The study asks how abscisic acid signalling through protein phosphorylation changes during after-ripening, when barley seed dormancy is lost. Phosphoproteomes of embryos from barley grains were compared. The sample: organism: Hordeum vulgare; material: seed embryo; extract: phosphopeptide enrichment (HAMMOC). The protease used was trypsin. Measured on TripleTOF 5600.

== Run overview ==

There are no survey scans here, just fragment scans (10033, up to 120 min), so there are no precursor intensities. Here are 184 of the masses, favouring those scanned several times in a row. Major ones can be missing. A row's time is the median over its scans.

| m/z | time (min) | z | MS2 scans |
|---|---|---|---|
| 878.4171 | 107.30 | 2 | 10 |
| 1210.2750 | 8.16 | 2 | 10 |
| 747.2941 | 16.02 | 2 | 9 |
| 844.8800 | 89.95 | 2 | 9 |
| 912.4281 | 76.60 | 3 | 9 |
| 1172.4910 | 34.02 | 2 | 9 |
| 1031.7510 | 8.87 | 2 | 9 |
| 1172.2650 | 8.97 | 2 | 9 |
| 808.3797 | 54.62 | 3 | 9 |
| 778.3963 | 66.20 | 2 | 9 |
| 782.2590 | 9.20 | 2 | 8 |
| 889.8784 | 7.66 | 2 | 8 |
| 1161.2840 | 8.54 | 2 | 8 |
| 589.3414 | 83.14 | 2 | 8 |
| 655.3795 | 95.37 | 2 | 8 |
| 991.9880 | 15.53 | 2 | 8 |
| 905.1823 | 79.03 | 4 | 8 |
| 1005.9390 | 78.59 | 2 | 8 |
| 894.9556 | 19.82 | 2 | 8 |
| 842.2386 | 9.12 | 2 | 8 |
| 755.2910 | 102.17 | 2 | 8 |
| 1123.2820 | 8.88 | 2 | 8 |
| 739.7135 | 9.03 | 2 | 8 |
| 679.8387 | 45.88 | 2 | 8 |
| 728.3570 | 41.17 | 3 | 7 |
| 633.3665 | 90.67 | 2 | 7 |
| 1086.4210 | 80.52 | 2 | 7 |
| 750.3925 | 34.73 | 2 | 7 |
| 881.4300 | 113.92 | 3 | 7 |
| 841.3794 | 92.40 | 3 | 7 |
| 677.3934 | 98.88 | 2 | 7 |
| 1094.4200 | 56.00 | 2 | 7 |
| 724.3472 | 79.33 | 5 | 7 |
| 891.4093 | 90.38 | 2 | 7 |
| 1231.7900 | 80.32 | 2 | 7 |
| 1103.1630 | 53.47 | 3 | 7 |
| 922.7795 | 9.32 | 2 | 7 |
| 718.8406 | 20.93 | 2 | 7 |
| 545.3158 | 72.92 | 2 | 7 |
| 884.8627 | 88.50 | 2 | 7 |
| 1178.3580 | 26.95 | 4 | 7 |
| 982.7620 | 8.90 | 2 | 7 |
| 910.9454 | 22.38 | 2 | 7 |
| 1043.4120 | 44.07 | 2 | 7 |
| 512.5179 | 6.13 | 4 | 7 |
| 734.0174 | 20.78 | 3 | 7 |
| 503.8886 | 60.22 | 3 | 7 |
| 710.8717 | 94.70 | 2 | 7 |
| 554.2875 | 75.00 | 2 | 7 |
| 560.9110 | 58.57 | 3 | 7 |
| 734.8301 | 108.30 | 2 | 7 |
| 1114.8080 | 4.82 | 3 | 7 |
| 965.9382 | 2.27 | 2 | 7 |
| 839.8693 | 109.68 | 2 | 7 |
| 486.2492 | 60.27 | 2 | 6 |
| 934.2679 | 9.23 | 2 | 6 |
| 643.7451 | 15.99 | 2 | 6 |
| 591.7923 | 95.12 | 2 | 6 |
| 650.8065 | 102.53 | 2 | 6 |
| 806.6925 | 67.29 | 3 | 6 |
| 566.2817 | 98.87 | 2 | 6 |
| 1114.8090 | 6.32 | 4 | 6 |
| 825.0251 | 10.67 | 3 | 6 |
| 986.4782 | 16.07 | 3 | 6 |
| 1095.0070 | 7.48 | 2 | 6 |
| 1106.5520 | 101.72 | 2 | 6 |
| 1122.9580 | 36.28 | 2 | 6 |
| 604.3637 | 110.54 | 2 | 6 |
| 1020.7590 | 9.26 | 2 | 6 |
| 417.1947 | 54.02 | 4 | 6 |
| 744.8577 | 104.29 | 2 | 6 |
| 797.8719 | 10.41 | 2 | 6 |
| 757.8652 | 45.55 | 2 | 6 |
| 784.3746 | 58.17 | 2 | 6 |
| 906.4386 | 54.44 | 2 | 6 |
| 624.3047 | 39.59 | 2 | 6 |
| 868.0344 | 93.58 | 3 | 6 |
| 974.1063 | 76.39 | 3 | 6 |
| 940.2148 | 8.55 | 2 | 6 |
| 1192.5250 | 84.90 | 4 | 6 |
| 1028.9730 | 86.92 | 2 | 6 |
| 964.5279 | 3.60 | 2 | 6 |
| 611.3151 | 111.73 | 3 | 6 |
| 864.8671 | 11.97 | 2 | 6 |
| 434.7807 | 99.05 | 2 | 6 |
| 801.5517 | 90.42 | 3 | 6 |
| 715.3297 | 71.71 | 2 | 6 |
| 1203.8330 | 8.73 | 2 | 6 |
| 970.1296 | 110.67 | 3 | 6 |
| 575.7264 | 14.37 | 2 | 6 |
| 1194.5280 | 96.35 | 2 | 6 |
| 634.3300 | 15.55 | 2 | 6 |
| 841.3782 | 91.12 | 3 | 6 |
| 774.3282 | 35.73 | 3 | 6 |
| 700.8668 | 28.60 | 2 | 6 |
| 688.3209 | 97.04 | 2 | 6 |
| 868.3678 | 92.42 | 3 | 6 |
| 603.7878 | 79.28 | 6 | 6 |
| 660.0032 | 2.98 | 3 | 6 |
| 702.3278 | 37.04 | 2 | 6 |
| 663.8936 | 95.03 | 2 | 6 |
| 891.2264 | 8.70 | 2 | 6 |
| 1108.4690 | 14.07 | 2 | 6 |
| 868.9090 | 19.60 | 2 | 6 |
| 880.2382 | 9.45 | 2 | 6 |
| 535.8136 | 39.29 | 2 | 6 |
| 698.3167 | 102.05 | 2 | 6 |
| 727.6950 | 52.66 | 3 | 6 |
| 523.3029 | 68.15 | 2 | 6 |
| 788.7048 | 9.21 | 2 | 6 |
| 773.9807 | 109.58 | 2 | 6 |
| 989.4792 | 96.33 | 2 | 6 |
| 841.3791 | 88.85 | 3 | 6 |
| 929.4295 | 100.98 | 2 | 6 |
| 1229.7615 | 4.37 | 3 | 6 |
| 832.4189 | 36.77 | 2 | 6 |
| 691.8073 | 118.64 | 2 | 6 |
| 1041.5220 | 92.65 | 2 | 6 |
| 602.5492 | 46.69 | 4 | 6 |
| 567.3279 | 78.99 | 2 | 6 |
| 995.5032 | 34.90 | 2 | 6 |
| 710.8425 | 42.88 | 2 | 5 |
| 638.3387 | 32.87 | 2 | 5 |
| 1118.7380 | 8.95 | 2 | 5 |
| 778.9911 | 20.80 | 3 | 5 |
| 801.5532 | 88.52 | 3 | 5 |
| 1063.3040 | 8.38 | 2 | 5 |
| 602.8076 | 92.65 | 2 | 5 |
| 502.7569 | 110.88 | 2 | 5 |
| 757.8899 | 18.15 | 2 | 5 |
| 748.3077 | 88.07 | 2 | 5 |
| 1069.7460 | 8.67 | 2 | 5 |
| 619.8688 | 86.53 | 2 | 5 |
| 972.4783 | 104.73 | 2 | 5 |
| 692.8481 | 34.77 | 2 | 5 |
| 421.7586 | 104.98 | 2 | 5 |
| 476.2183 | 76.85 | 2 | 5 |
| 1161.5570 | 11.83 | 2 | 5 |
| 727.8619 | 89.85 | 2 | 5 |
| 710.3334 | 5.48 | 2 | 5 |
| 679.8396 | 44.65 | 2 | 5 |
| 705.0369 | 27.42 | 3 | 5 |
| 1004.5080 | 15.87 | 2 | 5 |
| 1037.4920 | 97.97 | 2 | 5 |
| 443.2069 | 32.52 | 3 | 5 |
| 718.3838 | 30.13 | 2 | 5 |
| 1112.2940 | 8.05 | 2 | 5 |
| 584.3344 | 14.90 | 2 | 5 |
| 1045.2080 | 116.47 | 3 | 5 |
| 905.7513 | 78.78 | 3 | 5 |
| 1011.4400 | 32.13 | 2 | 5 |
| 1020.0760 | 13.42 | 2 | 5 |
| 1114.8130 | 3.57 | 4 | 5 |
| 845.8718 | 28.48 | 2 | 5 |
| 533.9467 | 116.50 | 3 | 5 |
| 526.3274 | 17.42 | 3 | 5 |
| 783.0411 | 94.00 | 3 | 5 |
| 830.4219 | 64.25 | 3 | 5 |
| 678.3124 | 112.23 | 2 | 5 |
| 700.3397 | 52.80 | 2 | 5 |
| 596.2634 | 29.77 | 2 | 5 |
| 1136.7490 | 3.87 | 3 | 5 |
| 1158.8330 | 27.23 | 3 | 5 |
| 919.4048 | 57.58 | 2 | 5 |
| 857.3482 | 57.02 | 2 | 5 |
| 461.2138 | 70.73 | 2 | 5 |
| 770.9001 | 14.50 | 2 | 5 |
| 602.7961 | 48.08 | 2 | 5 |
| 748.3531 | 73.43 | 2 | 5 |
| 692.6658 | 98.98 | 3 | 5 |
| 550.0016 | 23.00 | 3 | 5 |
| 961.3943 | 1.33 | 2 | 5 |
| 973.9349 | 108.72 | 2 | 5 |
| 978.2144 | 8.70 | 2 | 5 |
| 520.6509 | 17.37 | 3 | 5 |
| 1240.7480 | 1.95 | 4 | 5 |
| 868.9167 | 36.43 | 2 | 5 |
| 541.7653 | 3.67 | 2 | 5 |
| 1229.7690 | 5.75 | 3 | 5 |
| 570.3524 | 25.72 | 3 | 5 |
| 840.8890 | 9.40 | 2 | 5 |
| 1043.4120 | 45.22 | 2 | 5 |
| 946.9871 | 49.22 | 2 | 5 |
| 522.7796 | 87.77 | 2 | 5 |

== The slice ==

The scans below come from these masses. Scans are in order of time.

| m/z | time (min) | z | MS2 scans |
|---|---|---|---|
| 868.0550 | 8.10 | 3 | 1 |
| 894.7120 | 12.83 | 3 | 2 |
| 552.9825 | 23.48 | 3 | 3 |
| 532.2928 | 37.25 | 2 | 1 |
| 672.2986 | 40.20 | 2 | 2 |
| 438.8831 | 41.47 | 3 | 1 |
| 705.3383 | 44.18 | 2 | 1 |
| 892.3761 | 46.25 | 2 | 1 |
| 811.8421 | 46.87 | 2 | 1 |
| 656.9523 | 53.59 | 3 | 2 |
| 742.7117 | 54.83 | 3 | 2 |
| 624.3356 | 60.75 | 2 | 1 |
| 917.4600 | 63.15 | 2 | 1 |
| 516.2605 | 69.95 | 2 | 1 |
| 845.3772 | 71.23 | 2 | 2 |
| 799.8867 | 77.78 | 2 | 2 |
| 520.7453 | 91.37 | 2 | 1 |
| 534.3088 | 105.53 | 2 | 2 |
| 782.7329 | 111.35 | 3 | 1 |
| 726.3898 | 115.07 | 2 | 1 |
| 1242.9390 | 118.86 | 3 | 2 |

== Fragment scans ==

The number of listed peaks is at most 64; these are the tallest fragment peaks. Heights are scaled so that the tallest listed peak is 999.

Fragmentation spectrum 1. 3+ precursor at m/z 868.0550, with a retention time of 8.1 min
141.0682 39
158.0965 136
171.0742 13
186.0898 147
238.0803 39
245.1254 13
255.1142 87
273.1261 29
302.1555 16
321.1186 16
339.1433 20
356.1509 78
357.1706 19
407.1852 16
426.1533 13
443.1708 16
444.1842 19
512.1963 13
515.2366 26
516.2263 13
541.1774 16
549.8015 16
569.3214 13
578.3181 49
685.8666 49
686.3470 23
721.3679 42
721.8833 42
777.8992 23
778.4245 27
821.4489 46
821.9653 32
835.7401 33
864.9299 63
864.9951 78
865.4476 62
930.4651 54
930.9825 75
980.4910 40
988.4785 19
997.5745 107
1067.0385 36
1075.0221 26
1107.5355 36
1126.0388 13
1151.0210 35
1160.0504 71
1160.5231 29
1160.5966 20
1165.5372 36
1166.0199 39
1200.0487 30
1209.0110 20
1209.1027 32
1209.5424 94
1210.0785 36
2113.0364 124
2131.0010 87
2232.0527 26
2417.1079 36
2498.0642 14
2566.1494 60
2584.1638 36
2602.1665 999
Call: NAST[+79.9663]SSDMSSLASQGTPSNSAPLRR
Confidence in the match: more likely than not, 65%
Other candidates: NASTS[+79.9663]SDMSSLASQGTPSNSAPLRR (less likely, 10%); NASTSS[+79.9663]DMSSLASQGTPSNSAPLRR (less likely, 5%); NAS[+79.9663]TSSDMSSLASQGTPSNSAPLRR (less likely, 5%)
Assigned peaks for the first candidate:
2602.1665 precursor
186.0898 b2
158.0965 a2
997.5745 y9
255.1142 b3-18
2131.0010 y21-18
356.1509 b4-98
1160.0504 y23-98(2+)
930.4651 y18(2+)
685.8666 y13(2+)
578.3181 y11(2+)
821.4489 y16(2+)
721.3679 y14(2+)
2417.1079 y23
1165.5372 y22(2+)
1200.0487 y23-18(2+)
273.1261 b3
1075.0221 y21(2+)
2232.0527 y22-98
541.1774 b5
549.8015 y10(2+)
245.1254 a3
569.3214 y11-18(2+)

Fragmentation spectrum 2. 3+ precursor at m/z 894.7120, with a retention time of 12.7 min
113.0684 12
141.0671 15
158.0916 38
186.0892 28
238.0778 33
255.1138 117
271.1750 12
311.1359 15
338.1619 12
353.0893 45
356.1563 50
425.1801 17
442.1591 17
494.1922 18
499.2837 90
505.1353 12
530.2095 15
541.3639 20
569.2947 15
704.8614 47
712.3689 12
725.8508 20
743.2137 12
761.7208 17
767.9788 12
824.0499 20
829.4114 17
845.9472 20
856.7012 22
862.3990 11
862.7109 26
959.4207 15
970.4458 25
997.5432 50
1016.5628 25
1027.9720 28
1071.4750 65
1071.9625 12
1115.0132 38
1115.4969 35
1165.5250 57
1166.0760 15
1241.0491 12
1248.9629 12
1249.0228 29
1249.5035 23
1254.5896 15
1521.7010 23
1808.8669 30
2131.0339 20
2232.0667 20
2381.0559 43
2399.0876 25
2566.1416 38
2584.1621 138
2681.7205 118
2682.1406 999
Call: NAS[+79.9663]TSSDMSSLASQGT[+79.9663]PSNSAPLRR
Confidence in the match: about even, 60%
Other candidates: NAS[+79.9663]TSSDMSSLAS[+79.9663]QGTPSNSAPLRR (less likely, 30%)
Assigned peaks for the first candidate:
2682.1406 precursor
255.1138 b3-98
499.2837 y9(2+)
1071.4750 y20(2+)
1165.5250 y22(2+)
356.1563 b4-98
997.5432 y9
353.0893 b3
158.0916 a2
1115.0132 y21(2+)
1808.8669 y17
1249.0228 y23(2+)
186.0892 b2
1027.9720 y19(2+)
970.4458 y18(2+)
2399.0876 y23-98
1521.7010 y14
856.7012 y24(3+)
541.3639 y4
725.8508 y13(2+)
2131.0339 y21-98
2232.0667 y22-98
712.3689 y14-98(2+)
743.2137 b7

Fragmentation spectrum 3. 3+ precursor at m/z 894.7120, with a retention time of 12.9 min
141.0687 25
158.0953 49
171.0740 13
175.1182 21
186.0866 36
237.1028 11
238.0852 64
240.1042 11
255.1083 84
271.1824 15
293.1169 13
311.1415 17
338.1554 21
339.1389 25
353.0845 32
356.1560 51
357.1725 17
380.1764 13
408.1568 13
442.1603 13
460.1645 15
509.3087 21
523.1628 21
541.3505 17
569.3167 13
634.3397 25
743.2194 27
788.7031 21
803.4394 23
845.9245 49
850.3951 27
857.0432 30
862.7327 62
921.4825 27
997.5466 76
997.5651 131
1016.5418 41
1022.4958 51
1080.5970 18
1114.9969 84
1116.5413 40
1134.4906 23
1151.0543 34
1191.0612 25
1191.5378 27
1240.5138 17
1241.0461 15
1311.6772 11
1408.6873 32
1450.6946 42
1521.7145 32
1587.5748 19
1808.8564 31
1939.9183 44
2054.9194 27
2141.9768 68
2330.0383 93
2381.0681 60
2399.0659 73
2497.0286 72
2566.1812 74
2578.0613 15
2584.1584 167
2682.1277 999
Call: NAS[+79.9663]TSSDMSSLASQGT[+79.9663]PSNSAPLRR
Confidence in the match: highly likely, 90%
Assigned peaks:
2682.1277 precursor
2330.0383 y22
255.1083 b3-98
1114.9969 y21(2+)
997.5466 y9
2399.0659 y23-98
2497.0286 y23
2141.9768 y20
356.1560 b4-98
1022.4958 y20-98(2+)
158.0953 a2
1939.9183 y18
1450.6946 y13
1116.5413 y22-98(2+)
186.0866 b2
353.0845 b3
1521.7145 y14
1808.8564 y17
2054.9194 y19
743.2194 b7
175.1182 y1
1587.5748 b16-98
1080.5970 y10-98
541.3505 y4
1240.5138 y23-17(2+)
271.1824 y4(2+)
569.3167 y11-98(2+)

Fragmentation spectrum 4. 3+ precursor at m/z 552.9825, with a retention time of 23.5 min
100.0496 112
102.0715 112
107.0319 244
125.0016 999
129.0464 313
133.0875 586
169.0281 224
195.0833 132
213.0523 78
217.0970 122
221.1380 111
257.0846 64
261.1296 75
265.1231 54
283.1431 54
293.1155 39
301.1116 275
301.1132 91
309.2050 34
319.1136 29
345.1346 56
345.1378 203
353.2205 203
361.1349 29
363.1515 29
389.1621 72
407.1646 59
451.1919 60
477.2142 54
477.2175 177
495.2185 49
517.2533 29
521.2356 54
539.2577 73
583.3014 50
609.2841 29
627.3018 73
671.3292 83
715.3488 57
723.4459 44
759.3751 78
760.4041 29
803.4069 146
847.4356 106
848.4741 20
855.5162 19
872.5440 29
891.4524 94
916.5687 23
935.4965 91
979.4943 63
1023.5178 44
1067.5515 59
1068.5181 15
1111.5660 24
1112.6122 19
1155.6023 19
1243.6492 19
Call: unknown

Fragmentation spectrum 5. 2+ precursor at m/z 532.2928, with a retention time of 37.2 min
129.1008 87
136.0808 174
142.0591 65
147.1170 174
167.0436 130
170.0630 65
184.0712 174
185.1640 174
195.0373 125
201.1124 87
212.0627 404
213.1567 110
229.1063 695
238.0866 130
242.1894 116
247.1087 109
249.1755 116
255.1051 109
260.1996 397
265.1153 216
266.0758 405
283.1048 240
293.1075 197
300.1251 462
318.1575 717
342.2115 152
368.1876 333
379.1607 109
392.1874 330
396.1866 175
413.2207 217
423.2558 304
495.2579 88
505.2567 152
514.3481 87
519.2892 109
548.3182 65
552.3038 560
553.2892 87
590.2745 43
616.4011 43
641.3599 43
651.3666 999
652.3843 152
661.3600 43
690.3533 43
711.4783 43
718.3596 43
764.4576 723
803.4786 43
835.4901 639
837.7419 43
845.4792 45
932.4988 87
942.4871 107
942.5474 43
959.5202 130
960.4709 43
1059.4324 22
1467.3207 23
Call: NNALVEYLK
Confidence in the match: almost certain, 99%
Assigned peaks:
651.3666 y5
764.4576 y6
835.4901 y7
552.3038 y4
300.1251 b3
212.0627 b2-17
260.1996 y2
423.2558 y3
283.1048 b3-17
413.2207 b4
396.1866 b4-17
495.2579 b5-17
129.1008 y1-18
932.4988 y8-17

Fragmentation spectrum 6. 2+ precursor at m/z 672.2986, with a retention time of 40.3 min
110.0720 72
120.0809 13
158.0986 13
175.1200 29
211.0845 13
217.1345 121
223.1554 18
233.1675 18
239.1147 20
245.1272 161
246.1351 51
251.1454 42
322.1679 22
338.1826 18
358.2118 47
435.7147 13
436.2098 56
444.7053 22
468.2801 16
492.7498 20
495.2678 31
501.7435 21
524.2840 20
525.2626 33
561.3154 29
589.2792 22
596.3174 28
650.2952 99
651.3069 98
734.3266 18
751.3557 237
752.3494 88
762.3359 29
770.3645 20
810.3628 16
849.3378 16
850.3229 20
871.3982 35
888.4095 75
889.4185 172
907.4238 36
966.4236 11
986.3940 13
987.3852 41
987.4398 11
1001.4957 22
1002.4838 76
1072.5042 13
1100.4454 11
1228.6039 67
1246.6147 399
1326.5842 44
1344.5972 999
Call: PFLHTGS[+79.9663]WYR
Confidence in the match: about even, 50%
Other candidates: PFIHTGS[+79.9663]WYR (about even, 50%)
Assigned peaks for the first candidate:
751.3557 y6-98
245.1272 b2
217.1345 a2
650.2952 y5-98
888.4095 y7-98
110.0720 Imm-H
358.2118 b3
495.2678 b4
175.1200 y1
596.3174 b5
1001.4957 y8-98
444.7053 y7-98(2+)
338.1826 y2
849.3378 y6
986.3940 y7
120.0809 Imm-F

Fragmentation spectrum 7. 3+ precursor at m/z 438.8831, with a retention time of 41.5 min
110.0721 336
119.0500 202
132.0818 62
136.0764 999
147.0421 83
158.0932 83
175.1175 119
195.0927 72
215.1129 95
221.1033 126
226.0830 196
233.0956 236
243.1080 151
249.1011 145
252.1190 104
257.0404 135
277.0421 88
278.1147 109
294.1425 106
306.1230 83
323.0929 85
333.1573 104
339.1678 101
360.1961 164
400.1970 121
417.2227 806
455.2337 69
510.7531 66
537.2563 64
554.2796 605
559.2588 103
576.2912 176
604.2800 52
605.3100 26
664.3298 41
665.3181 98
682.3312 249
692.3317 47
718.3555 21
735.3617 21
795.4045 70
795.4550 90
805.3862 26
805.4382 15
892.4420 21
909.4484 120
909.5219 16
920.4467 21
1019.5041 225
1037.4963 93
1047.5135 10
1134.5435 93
Call: YNQNLQHGGGAR
Confidence in the match: almost certain, 99%
Assigned peaks:
136.0764 Imm-Y
417.2227 y5
554.2796 y6
110.0721 Imm-H
682.3312 y7
576.2912 y11(2+)
360.1961 y4
243.1080 int(NQ)
400.1970 y5-17
909.4484 y9
175.1175 y1
278.1147 b2
333.1573 y7-17(2+)
665.3181 y7-17
215.1129 int(NQ-28)
1134.5435 y11-17
158.0932 y1-17
795.4045 y8
455.2337 y9(2+)
510.7531 y10-17(2+)
537.2563 y6-17
892.4420 y9-17

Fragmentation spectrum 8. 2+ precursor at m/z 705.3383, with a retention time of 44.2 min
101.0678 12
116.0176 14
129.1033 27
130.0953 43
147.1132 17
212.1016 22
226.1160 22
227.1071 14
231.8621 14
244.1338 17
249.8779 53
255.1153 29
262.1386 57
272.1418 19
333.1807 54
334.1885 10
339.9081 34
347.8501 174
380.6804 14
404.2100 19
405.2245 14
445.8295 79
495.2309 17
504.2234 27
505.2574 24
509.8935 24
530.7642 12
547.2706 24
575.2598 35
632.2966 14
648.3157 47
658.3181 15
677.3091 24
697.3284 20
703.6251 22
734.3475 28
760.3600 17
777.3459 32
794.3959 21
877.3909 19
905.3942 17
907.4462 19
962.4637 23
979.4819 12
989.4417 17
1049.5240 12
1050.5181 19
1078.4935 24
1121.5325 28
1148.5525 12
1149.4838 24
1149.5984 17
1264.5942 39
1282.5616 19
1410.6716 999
Call: DRTMATTQTAADK
Confidence in the match: almost certain, 99%
Assigned peaks:
262.1386 y2
333.1807 y3
575.2598 b5
777.3459 b7
1121.5325 y11-17
129.1033 y1-18
504.2234 b4
505.2574 y5
404.2100 y4
147.1132 y1
244.1338 y2-18
495.2309 b9-17(2+)
989.4417 b9-17
632.2966 b12(2+)
1148.5525 b11

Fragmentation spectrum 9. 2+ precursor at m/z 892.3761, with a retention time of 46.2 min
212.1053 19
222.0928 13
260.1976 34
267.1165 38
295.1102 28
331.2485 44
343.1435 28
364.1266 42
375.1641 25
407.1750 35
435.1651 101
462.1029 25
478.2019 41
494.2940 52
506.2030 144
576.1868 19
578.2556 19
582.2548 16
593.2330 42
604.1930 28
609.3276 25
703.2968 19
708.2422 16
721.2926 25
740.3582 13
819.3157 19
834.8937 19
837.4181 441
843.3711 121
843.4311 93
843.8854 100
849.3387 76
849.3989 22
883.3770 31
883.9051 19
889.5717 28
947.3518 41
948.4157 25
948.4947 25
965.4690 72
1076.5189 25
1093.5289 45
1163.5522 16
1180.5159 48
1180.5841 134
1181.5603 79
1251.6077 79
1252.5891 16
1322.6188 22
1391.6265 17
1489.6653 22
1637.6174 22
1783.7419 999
Call: MYS[+79.9663]AASQQPMDYALK
Confidence in the match: almost certain, 99%
Assigned peaks:
1783.7419 precursor
837.4181 y7
506.2030 b5-98
1180.5841 y10
843.3711 precursor-98(2+)
435.1651 b4-98
1251.6077 y11
965.4690 y8
494.2940 y4
1093.5289 y9
593.2330 b6-98
364.1266 b3-98
947.3518 b8
267.1165 a2
260.1976 y2
883.3770 precursor-18(2+)
604.1930 b5
295.1102 b2
721.2926 b7-98
462.1029 b3
609.3276 y5
1076.5189 y9-17
1322.6188 y12
1489.6653 y13
1637.6174 b14
576.1868 a5
1163.5522 y10-17
740.3582 y6

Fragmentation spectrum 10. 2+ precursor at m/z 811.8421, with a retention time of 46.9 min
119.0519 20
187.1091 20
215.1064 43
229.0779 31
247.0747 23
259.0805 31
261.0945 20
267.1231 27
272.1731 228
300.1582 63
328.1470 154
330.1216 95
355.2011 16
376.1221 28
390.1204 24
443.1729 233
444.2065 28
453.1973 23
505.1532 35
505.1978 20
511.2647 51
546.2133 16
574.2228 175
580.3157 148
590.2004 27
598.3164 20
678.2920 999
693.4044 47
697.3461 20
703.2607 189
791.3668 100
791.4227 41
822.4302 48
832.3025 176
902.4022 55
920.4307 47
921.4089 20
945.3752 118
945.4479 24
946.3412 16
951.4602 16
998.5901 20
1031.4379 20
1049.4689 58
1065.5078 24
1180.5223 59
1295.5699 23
Call: [+42.0106]-ADVDMEELPQT[+79.9663]PR
Confidence in the match: almost certain, 99%
Assigned peaks:
678.2920 y5
443.1729 b4
272.1731 y2
703.2607 b6
832.3025 b7
574.2228 b5
328.1470 b3
580.3157 y5-98
945.3752 b8
791.3668 y6
300.1582 a3
1180.5223 y9
1049.4689 y8
902.4022 y7-18
693.4044 y6-98
920.4307 y7
229.0779 b2
247.0747 int(DM)
1031.4379 y8-18

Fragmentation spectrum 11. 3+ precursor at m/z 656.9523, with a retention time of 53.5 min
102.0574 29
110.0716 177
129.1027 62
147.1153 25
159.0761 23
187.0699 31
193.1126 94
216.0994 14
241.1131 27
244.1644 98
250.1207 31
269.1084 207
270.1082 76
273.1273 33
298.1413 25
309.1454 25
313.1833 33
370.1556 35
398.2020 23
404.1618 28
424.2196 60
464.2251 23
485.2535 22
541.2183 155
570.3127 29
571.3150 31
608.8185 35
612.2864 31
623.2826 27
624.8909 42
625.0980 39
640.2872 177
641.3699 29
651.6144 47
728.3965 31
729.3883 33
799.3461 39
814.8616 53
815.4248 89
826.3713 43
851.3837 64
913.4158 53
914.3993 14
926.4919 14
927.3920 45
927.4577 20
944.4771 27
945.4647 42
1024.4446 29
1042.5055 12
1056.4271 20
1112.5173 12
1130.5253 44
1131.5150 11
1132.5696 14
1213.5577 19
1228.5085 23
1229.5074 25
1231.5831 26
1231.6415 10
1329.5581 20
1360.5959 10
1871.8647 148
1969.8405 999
Call: HMTNGVTGEESSAKES[+79.9663]PK
Confidence in the match: highly likely, 95%
Assigned peaks:
269.1084 b2
110.0716 Imm-H
640.2872 b6
541.2183 b5
244.1644 y2
815.4248 y8-98
129.1027 y1-18
913.4158 y8
927.3920 b9
1130.5253 y11-98
826.3713 y7
370.1556 b3
313.1833 y3-98
728.3965 y7-98
641.3699 y6-98
1024.4446 y9-18
404.1618 int(MTNG)
241.1131 a2
944.4771 y9-98
1231.5831 y12-98
147.1153 y1
1229.5074 y11 M+1
1228.5085 y11
1329.5581 y12
1056.4271 b10

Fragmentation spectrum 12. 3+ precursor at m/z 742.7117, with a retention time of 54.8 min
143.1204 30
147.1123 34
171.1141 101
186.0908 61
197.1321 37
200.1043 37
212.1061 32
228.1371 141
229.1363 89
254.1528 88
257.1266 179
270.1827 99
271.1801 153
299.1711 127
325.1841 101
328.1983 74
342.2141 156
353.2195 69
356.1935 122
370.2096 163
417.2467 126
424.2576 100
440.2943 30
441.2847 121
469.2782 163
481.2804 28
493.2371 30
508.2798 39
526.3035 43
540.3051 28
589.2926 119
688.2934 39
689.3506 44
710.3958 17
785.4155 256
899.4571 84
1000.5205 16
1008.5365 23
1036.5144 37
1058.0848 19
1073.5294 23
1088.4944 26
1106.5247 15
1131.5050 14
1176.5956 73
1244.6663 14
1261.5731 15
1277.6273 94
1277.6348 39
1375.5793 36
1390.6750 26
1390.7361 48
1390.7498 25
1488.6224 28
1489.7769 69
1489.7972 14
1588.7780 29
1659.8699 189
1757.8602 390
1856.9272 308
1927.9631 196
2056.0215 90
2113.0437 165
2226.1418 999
Call: LGGAAVGLVITAS[+79.9663]HNPVGDNGVK
Confidence in the match: more likely than not, 80%
Other candidates: LGGAAVGLVIT[+79.9663]ASHNPVGDNGVK (less likely, 20%)
Assigned peaks for the first candidate:
2226.1418 precursor
1757.8602 y17
1856.9272 y18
785.4155 y8
1927.9631 y19
1659.8699 y17-98
257.1266 int(GGAA)
2113.0437 y22
370.2096 b5
469.2782 b6
342.2141 a5
228.1371 b3
299.1711 b4
417.2467 y4
441.2847 a6
589.2926 y6
171.1141 b2
270.1827 int(VGL)
1277.6273 y13-98
2056.0215 y21
899.4571 y9
1489.7769 y15-98
526.3035 b7
688.2934 y13(2+)
508.2798 b7-18
1036.5144 y10
200.1043 int(GAA)
1375.5793 y13
147.1123 y1
143.1204 a2

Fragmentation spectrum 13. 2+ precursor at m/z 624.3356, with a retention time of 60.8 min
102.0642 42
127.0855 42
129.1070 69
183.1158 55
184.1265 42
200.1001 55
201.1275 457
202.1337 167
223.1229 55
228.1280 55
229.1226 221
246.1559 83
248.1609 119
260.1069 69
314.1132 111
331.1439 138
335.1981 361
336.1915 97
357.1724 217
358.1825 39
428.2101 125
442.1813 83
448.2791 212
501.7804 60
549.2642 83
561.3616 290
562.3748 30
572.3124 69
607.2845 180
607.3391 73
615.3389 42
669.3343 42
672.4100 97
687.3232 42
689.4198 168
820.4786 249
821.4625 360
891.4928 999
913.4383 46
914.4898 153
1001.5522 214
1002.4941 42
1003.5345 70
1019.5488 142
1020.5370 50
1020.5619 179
Call: DLQAMQLLSTK
Confidence in the match: almost certain, 99%
Assigned peaks:
891.4928 y8
335.1981 y3
561.3616 y5
229.1226 b2
357.1724 b3
1001.5522 y9-18
448.2791 y4
689.4198 y6
1019.5488 y9
331.1439 int(QAM)
428.2101 b4
248.1609 y2
260.1069 int(MQ)
687.3232 b6
615.3389 precursor-18(2+)

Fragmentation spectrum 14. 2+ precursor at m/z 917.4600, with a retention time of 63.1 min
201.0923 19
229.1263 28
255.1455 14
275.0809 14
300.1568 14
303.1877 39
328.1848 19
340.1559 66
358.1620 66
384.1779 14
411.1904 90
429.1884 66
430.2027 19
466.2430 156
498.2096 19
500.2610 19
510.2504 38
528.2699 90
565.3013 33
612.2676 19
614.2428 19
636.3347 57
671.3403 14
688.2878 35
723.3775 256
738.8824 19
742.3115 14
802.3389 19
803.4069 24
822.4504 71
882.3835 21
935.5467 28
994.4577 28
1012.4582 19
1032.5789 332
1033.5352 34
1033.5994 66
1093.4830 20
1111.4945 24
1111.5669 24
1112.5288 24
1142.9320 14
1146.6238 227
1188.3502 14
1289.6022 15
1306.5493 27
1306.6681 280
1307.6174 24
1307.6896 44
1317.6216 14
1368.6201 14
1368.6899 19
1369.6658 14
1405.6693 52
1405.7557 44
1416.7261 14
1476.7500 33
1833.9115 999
Call: EVEAVC[+57.0215]NPIVSAVYQR
Confidence in the match: almost certain, 99%
Assigned peaks:
1833.9115 precursor
1032.5789 y9
1306.6681 y11
723.3775 y6
1146.6238 y10
466.2430 y3
411.1904 b4-18
528.2699 b5
822.4504 y7
340.1559 b3-18
358.1620 b3
636.3347 y5
510.2504 b5-18
688.2878 b6
1476.7500 y13
565.3013 y4
935.5467 y8
994.4577 b9-18
803.4069 y14(2+)
1111.5669 b10
882.3835 b8-17
1012.4582 b9
738.8824 y13(2+)
802.3389 b7
1368.6899 b13
275.0809 int(C[+57.0215]N)
300.1568 int(VEA)

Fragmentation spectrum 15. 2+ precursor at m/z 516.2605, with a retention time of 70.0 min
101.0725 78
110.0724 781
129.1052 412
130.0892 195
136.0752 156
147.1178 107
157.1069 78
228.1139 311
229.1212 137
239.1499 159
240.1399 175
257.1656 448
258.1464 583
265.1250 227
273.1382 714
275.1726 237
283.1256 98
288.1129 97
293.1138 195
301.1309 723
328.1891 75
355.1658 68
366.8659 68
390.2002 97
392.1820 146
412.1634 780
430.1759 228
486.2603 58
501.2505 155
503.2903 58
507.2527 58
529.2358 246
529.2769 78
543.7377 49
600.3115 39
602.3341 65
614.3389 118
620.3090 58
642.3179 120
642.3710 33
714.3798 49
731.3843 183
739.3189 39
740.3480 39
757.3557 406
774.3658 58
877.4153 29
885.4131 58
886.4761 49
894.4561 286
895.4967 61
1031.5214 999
Call: HYEVLDQK
Confidence in the match: almost certain, 99%
Assigned peaks:
1031.5214 precursor
110.0724 Imm-H
412.1634 b3-18
301.1309 b2
273.1382 a2
258.1464 y2-17
757.3557 b6
894.4561 y7
529.2358 b4
275.1726 y2
430.1759 b3
265.1250 b4(2+)
293.1138 int(YE)
731.3843 y6
136.0752 Imm-Y
501.2505 a4
392.1820 int(YEV)
229.1212 int(EV)
642.3179 b5
390.2002 y3
101.0725 Imm-Q
328.1891 int(VLD)
486.2603 y4-17
503.2903 y4
507.2527 precursor-18(2+)
885.4131 b7
714.3798 y6-17

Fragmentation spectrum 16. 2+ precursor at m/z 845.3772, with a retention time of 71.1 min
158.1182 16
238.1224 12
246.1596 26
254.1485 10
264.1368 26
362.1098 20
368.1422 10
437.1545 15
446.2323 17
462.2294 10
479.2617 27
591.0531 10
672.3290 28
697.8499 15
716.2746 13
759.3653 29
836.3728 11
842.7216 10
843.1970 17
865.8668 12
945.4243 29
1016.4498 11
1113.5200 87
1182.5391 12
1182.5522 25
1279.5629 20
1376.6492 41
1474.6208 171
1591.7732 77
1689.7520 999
Call: SKPPS[+79.9663]PAGESPEAEAR
Confidence in the match: almost certain, 99%
Assigned peaks:
1689.7520 precursor
1474.6208 y14
1113.5200 y11
1376.6492 y14-98
759.3653 y7
945.4243 y9
672.3290 y6
479.2617 b5-98
246.1596 y2
362.1098 int(PPS[+79.9663])
446.2323 y4
1182.5391 y12-98
836.3728 precursor-18(2+)
1016.4498 y10

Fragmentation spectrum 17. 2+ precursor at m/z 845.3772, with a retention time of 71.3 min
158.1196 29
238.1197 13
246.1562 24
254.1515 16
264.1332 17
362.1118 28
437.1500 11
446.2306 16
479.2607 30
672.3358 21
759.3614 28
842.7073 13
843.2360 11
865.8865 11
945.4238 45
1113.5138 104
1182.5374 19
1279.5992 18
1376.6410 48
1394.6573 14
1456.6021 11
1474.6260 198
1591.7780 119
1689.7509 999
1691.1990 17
Same precursor as scan 16 and at about the same time. Shared peaks include scan 16's y2, y4, y6, y7, y9, y11 and y14.
Call: SKPPS[+79.9663]PAGESPEAEAR
Confidence in the match: almost certain, 99%
Assigned peaks:
1689.7509 precursor
1474.6260 y14
1113.5138 y11
1376.6410 y14-98
945.4238 y9
479.2607 b5-98
362.1118 int(PPS[+79.9663])
759.3614 y7
246.1562 y2
672.3358 y6
1182.5374 y12-98
1279.5992 y13-98
446.2306 y4
1456.6021 y14-18

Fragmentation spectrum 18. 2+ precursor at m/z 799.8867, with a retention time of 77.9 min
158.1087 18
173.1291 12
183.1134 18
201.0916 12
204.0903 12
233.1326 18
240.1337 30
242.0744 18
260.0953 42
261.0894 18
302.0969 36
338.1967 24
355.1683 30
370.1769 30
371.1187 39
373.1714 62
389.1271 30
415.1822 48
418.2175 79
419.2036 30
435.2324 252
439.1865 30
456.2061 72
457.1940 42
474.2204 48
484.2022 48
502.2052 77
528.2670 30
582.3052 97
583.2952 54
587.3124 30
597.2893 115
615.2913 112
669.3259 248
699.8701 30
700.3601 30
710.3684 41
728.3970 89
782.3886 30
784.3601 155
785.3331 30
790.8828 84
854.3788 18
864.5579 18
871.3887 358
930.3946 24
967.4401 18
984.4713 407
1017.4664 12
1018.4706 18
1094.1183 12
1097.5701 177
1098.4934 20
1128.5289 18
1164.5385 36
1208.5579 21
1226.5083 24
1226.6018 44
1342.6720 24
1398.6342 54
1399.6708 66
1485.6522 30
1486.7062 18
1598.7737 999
Call: LSGDELLSDSFPYR
Confidence in the match: almost certain, 99%
Assigned peaks:
984.4713 y8
871.3887 y7
435.2324 y3
669.3259 y5
1097.5701 y9
784.3601 y6
597.2893 b6-18
615.2913 b6
582.3052 y4
728.3970 b7
790.8828 precursor-18(2+)
502.2052 b5
373.1714 b4
1398.6342 y12
474.2204 a5
415.1822 int(GDEL)
484.2022 b5-18
1226.6018 y10
710.3684 b7-18
302.0969 int(GDE)
1164.5385 b11
355.1683 b4-18
1485.6522 y13
240.1337 b3-18
389.1271 int(SGDE)
967.4401 y8-17
183.1134 b2-18
854.3788 y7-17
173.1291 a2
1017.4664 b10

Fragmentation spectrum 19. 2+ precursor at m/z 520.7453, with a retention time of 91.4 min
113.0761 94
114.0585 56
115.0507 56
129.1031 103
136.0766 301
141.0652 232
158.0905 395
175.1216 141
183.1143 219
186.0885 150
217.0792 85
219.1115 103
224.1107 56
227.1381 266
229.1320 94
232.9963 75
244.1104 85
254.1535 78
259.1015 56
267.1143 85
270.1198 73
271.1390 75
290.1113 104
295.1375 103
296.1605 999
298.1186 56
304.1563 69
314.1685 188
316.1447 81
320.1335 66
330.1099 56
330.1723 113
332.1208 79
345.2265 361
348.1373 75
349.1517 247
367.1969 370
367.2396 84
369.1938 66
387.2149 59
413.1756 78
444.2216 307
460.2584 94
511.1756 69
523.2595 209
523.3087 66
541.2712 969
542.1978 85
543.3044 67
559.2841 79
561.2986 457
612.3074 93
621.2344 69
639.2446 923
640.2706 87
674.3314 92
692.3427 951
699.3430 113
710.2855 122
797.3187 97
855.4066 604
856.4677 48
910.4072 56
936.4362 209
Call: NAYMTDVAR
Confidence in the match: almost certain, 99%
Assigned peaks:
692.3427 y6
855.4066 y7
561.2986 y5
158.0905 a2
345.2265 y3
136.0766 Imm-Y
349.1517 b3
186.0885 b2
175.1216 y1
460.2584 y4
229.1320 y2-17
674.3314 y6-18

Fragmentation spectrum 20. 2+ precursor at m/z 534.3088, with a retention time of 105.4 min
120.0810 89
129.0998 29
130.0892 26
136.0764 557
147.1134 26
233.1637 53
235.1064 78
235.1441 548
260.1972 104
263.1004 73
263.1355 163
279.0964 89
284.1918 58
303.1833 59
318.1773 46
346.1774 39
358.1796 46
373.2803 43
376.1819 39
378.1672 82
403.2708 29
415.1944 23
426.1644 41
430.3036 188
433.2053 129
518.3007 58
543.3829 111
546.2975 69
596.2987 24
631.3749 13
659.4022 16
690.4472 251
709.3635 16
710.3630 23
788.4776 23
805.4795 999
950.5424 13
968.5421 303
Call: VYDFIGLLK
Confidence in the match: almost certain, 99%
Assigned peaks:
805.4795 y7
136.0764 Imm-Y
235.1441 a2
968.5421 y8
690.4472 y6
430.3036 y4
263.1355 b2
433.2053 int(DFIG)
543.3829 y5
260.1972 y2
279.0964 int(YD)
120.0810 Imm-F
378.1672 b3
235.1064 int(DF-28)
263.1004 int(DF)
373.2803 y3
426.1644 int(YDF)
147.1134 y1
950.5424 y8-18

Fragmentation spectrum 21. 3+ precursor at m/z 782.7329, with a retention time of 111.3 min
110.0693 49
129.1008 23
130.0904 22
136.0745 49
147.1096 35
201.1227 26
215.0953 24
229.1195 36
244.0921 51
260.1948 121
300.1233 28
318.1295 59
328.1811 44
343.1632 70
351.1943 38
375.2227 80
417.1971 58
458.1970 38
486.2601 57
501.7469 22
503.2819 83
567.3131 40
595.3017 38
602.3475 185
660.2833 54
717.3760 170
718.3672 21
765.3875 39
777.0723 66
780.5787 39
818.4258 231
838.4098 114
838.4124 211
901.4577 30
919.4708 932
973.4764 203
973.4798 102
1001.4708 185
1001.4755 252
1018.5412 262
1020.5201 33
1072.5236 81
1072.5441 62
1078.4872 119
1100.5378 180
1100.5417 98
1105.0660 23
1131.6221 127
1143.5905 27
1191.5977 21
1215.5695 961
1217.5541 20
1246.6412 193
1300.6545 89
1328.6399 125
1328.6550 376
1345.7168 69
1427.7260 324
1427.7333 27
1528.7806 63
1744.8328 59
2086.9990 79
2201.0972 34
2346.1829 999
Call: HGRPFWGYVDLVTTDVQDIK
Confidence in the match: almost certain, 99%
Assigned peaks:
2346.1829 precursor
1215.5695 b10
919.4708 y8
1328.6550 b11
1427.7260 b12
1018.5412 y9
1001.4755 b8
818.4258 y7
973.4764 a8
1246.6412 y11
602.3475 y5
717.3760 y6
1131.6221 y10
260.1948 y2
838.4098 b7
1100.5417 b9
1300.6545 a11
503.2819 y4
375.2227 y3
2086.9990 b18
343.1632 int(DVQ)
1345.7168 y12
1528.7806 b13
1072.5441 a9
318.1295 int(TTD)
1744.8328 b15
417.1971 int(VTTD)
486.2601 y4-17
244.0921 int(QD)
110.0693 Imm-H
136.0745 Imm-Y
567.3131 a5
595.3017 b5
229.1195 int(DL)
901.4577 y8-18
201.1227 int(VT)
129.1008 y1-18
1105.0660 y19(2+)

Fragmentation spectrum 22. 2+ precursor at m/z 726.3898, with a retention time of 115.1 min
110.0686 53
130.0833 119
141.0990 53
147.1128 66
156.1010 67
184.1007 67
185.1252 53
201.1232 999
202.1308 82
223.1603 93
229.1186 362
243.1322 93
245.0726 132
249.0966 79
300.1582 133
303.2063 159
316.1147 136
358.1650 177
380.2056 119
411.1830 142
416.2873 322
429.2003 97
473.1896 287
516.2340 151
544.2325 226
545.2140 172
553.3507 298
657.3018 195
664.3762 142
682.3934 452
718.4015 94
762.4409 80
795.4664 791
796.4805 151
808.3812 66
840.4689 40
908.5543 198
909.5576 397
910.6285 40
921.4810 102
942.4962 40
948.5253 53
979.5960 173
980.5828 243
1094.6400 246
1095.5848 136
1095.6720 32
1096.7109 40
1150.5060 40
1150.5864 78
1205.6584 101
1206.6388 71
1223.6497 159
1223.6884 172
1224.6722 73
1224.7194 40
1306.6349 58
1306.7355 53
Call: DIEDALLEHLGVK
Confidence in the match: almost certain, 99%
Assigned peaks:
201.1232 a2
795.4664 y7
682.3934 y6
229.1186 b2
416.2873 y4
553.3507 y5
473.1896 b4
1094.6400 y10
544.2325 b5
908.5543 y8
657.3018 b6
358.1650 b3
979.5960 y9
303.2063 y3
1223.6497 y11
516.2340 a5
664.3762 y6-18
316.1147 int(EDA)
300.1582 int(DAL)
1205.6584 y11-18
429.2003 int(IEDA)
243.1322 int(IE)
1206.6388 y11-17
147.1128 y1
110.0686 Imm-H

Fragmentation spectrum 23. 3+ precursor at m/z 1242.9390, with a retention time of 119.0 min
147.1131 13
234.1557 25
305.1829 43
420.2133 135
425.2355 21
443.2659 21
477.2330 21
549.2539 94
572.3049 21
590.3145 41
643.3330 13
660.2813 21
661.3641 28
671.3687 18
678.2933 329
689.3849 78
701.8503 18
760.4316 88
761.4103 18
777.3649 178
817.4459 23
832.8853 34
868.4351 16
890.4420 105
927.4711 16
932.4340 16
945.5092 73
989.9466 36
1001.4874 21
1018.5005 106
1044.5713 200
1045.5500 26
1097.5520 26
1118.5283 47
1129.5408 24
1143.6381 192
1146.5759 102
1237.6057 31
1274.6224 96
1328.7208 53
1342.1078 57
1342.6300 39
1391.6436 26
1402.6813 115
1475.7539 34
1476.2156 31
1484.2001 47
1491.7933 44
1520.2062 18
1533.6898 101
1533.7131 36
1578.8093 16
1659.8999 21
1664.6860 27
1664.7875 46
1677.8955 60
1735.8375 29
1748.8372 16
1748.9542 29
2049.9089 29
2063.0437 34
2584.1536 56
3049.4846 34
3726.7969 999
Call: IVTEFVAGQVVGQYSVADQAMMQQQQLVEEDASK
Confidence in the match: almost certain, 99%
Assigned peaks:
3726.7969 precursor
678.2933 y6
1044.5713 b10
1143.6381 b11
777.3649 y7
420.2133 y4
1402.6813 y12
1018.5005 y9
890.4420 y8
1146.5759 y10
1274.6224 y11
549.2539 y5
760.4316 b7
689.3849 b6
945.5092 b9
1677.8955 b16
1342.1078 y24(2+)
2584.1536 y23
1328.7208 b13
1118.5283 y20(2+)
1484.2001 y27(2+)
1664.7875 y14
1491.7933 b14
305.1829 y3
590.3145 b5
989.9466 y17(2+)
1533.7131 y13
2063.0437 b20
832.8853 y14(2+)
3049.4846 b28
2049.9089 y18
1748.9542 b17
1391.6436 y25(2+)
1129.5408 y10-17
817.4459 b8
572.3049 b5-18
1659.8999 b16-18
425.2355 b4-18
477.2330 int(VTEF)
660.2813 y6-18
1001.4874 y9-17
671.3687 b6-18
701.8503 y12(2+)
1578.8093 b15
932.4340 y16(2+)
1748.8372 y32-18(2+)
147.1131 y1

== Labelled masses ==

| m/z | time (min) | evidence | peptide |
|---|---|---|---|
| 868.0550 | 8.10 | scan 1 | NAST[+79.9663]SSDMSSLASQGTPSNSAPLRR (site uncertain) |
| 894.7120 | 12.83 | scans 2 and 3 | NAS[+79.9663]TSSDMSSLASQGT[+79.9663]PSNSAPLRR |
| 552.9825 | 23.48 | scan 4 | unassigned |
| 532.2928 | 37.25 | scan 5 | NNALVEYLK |
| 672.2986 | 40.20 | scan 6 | PFLHTGS[+79.9663]WYR (I or L uncertain) |
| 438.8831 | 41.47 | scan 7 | YNQNLQHGGGAR |
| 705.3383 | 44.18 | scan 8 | DRTMATTQTAADK |
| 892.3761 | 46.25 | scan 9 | MYS[+79.9663]AASQQPMDYALK |
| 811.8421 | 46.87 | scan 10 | [+42.0106]-ADVDMEELPQT[+79.9663]PR |
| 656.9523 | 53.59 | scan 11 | HMTNGVTGEESSAKES[+79.9663]PK |
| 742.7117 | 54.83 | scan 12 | LGGAAVGLVITAS[+79.9663]HNPVGDNGVK (site uncertain) |
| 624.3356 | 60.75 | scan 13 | DLQAMQLLSTK |
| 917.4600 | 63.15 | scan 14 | EVEAVC[+57.0215]NPIVSAVYQR |
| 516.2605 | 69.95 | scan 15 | HYEVLDQK |
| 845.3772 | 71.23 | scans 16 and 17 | SKPPS[+79.9663]PAGESPEAEAR |
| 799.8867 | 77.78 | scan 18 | LSGDELLSDSFPYR |
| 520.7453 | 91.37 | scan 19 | NAYMTDVAR |
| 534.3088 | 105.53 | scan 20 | VYDFIGLLK |
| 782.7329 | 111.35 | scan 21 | HGRPFWGYVDLVTTDVQDIK |
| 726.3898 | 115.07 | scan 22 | DIEDALLEHLGVK |
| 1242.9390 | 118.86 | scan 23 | IVTEFVAGQVVGQYSVADQAMMQQQQLVEEDASK |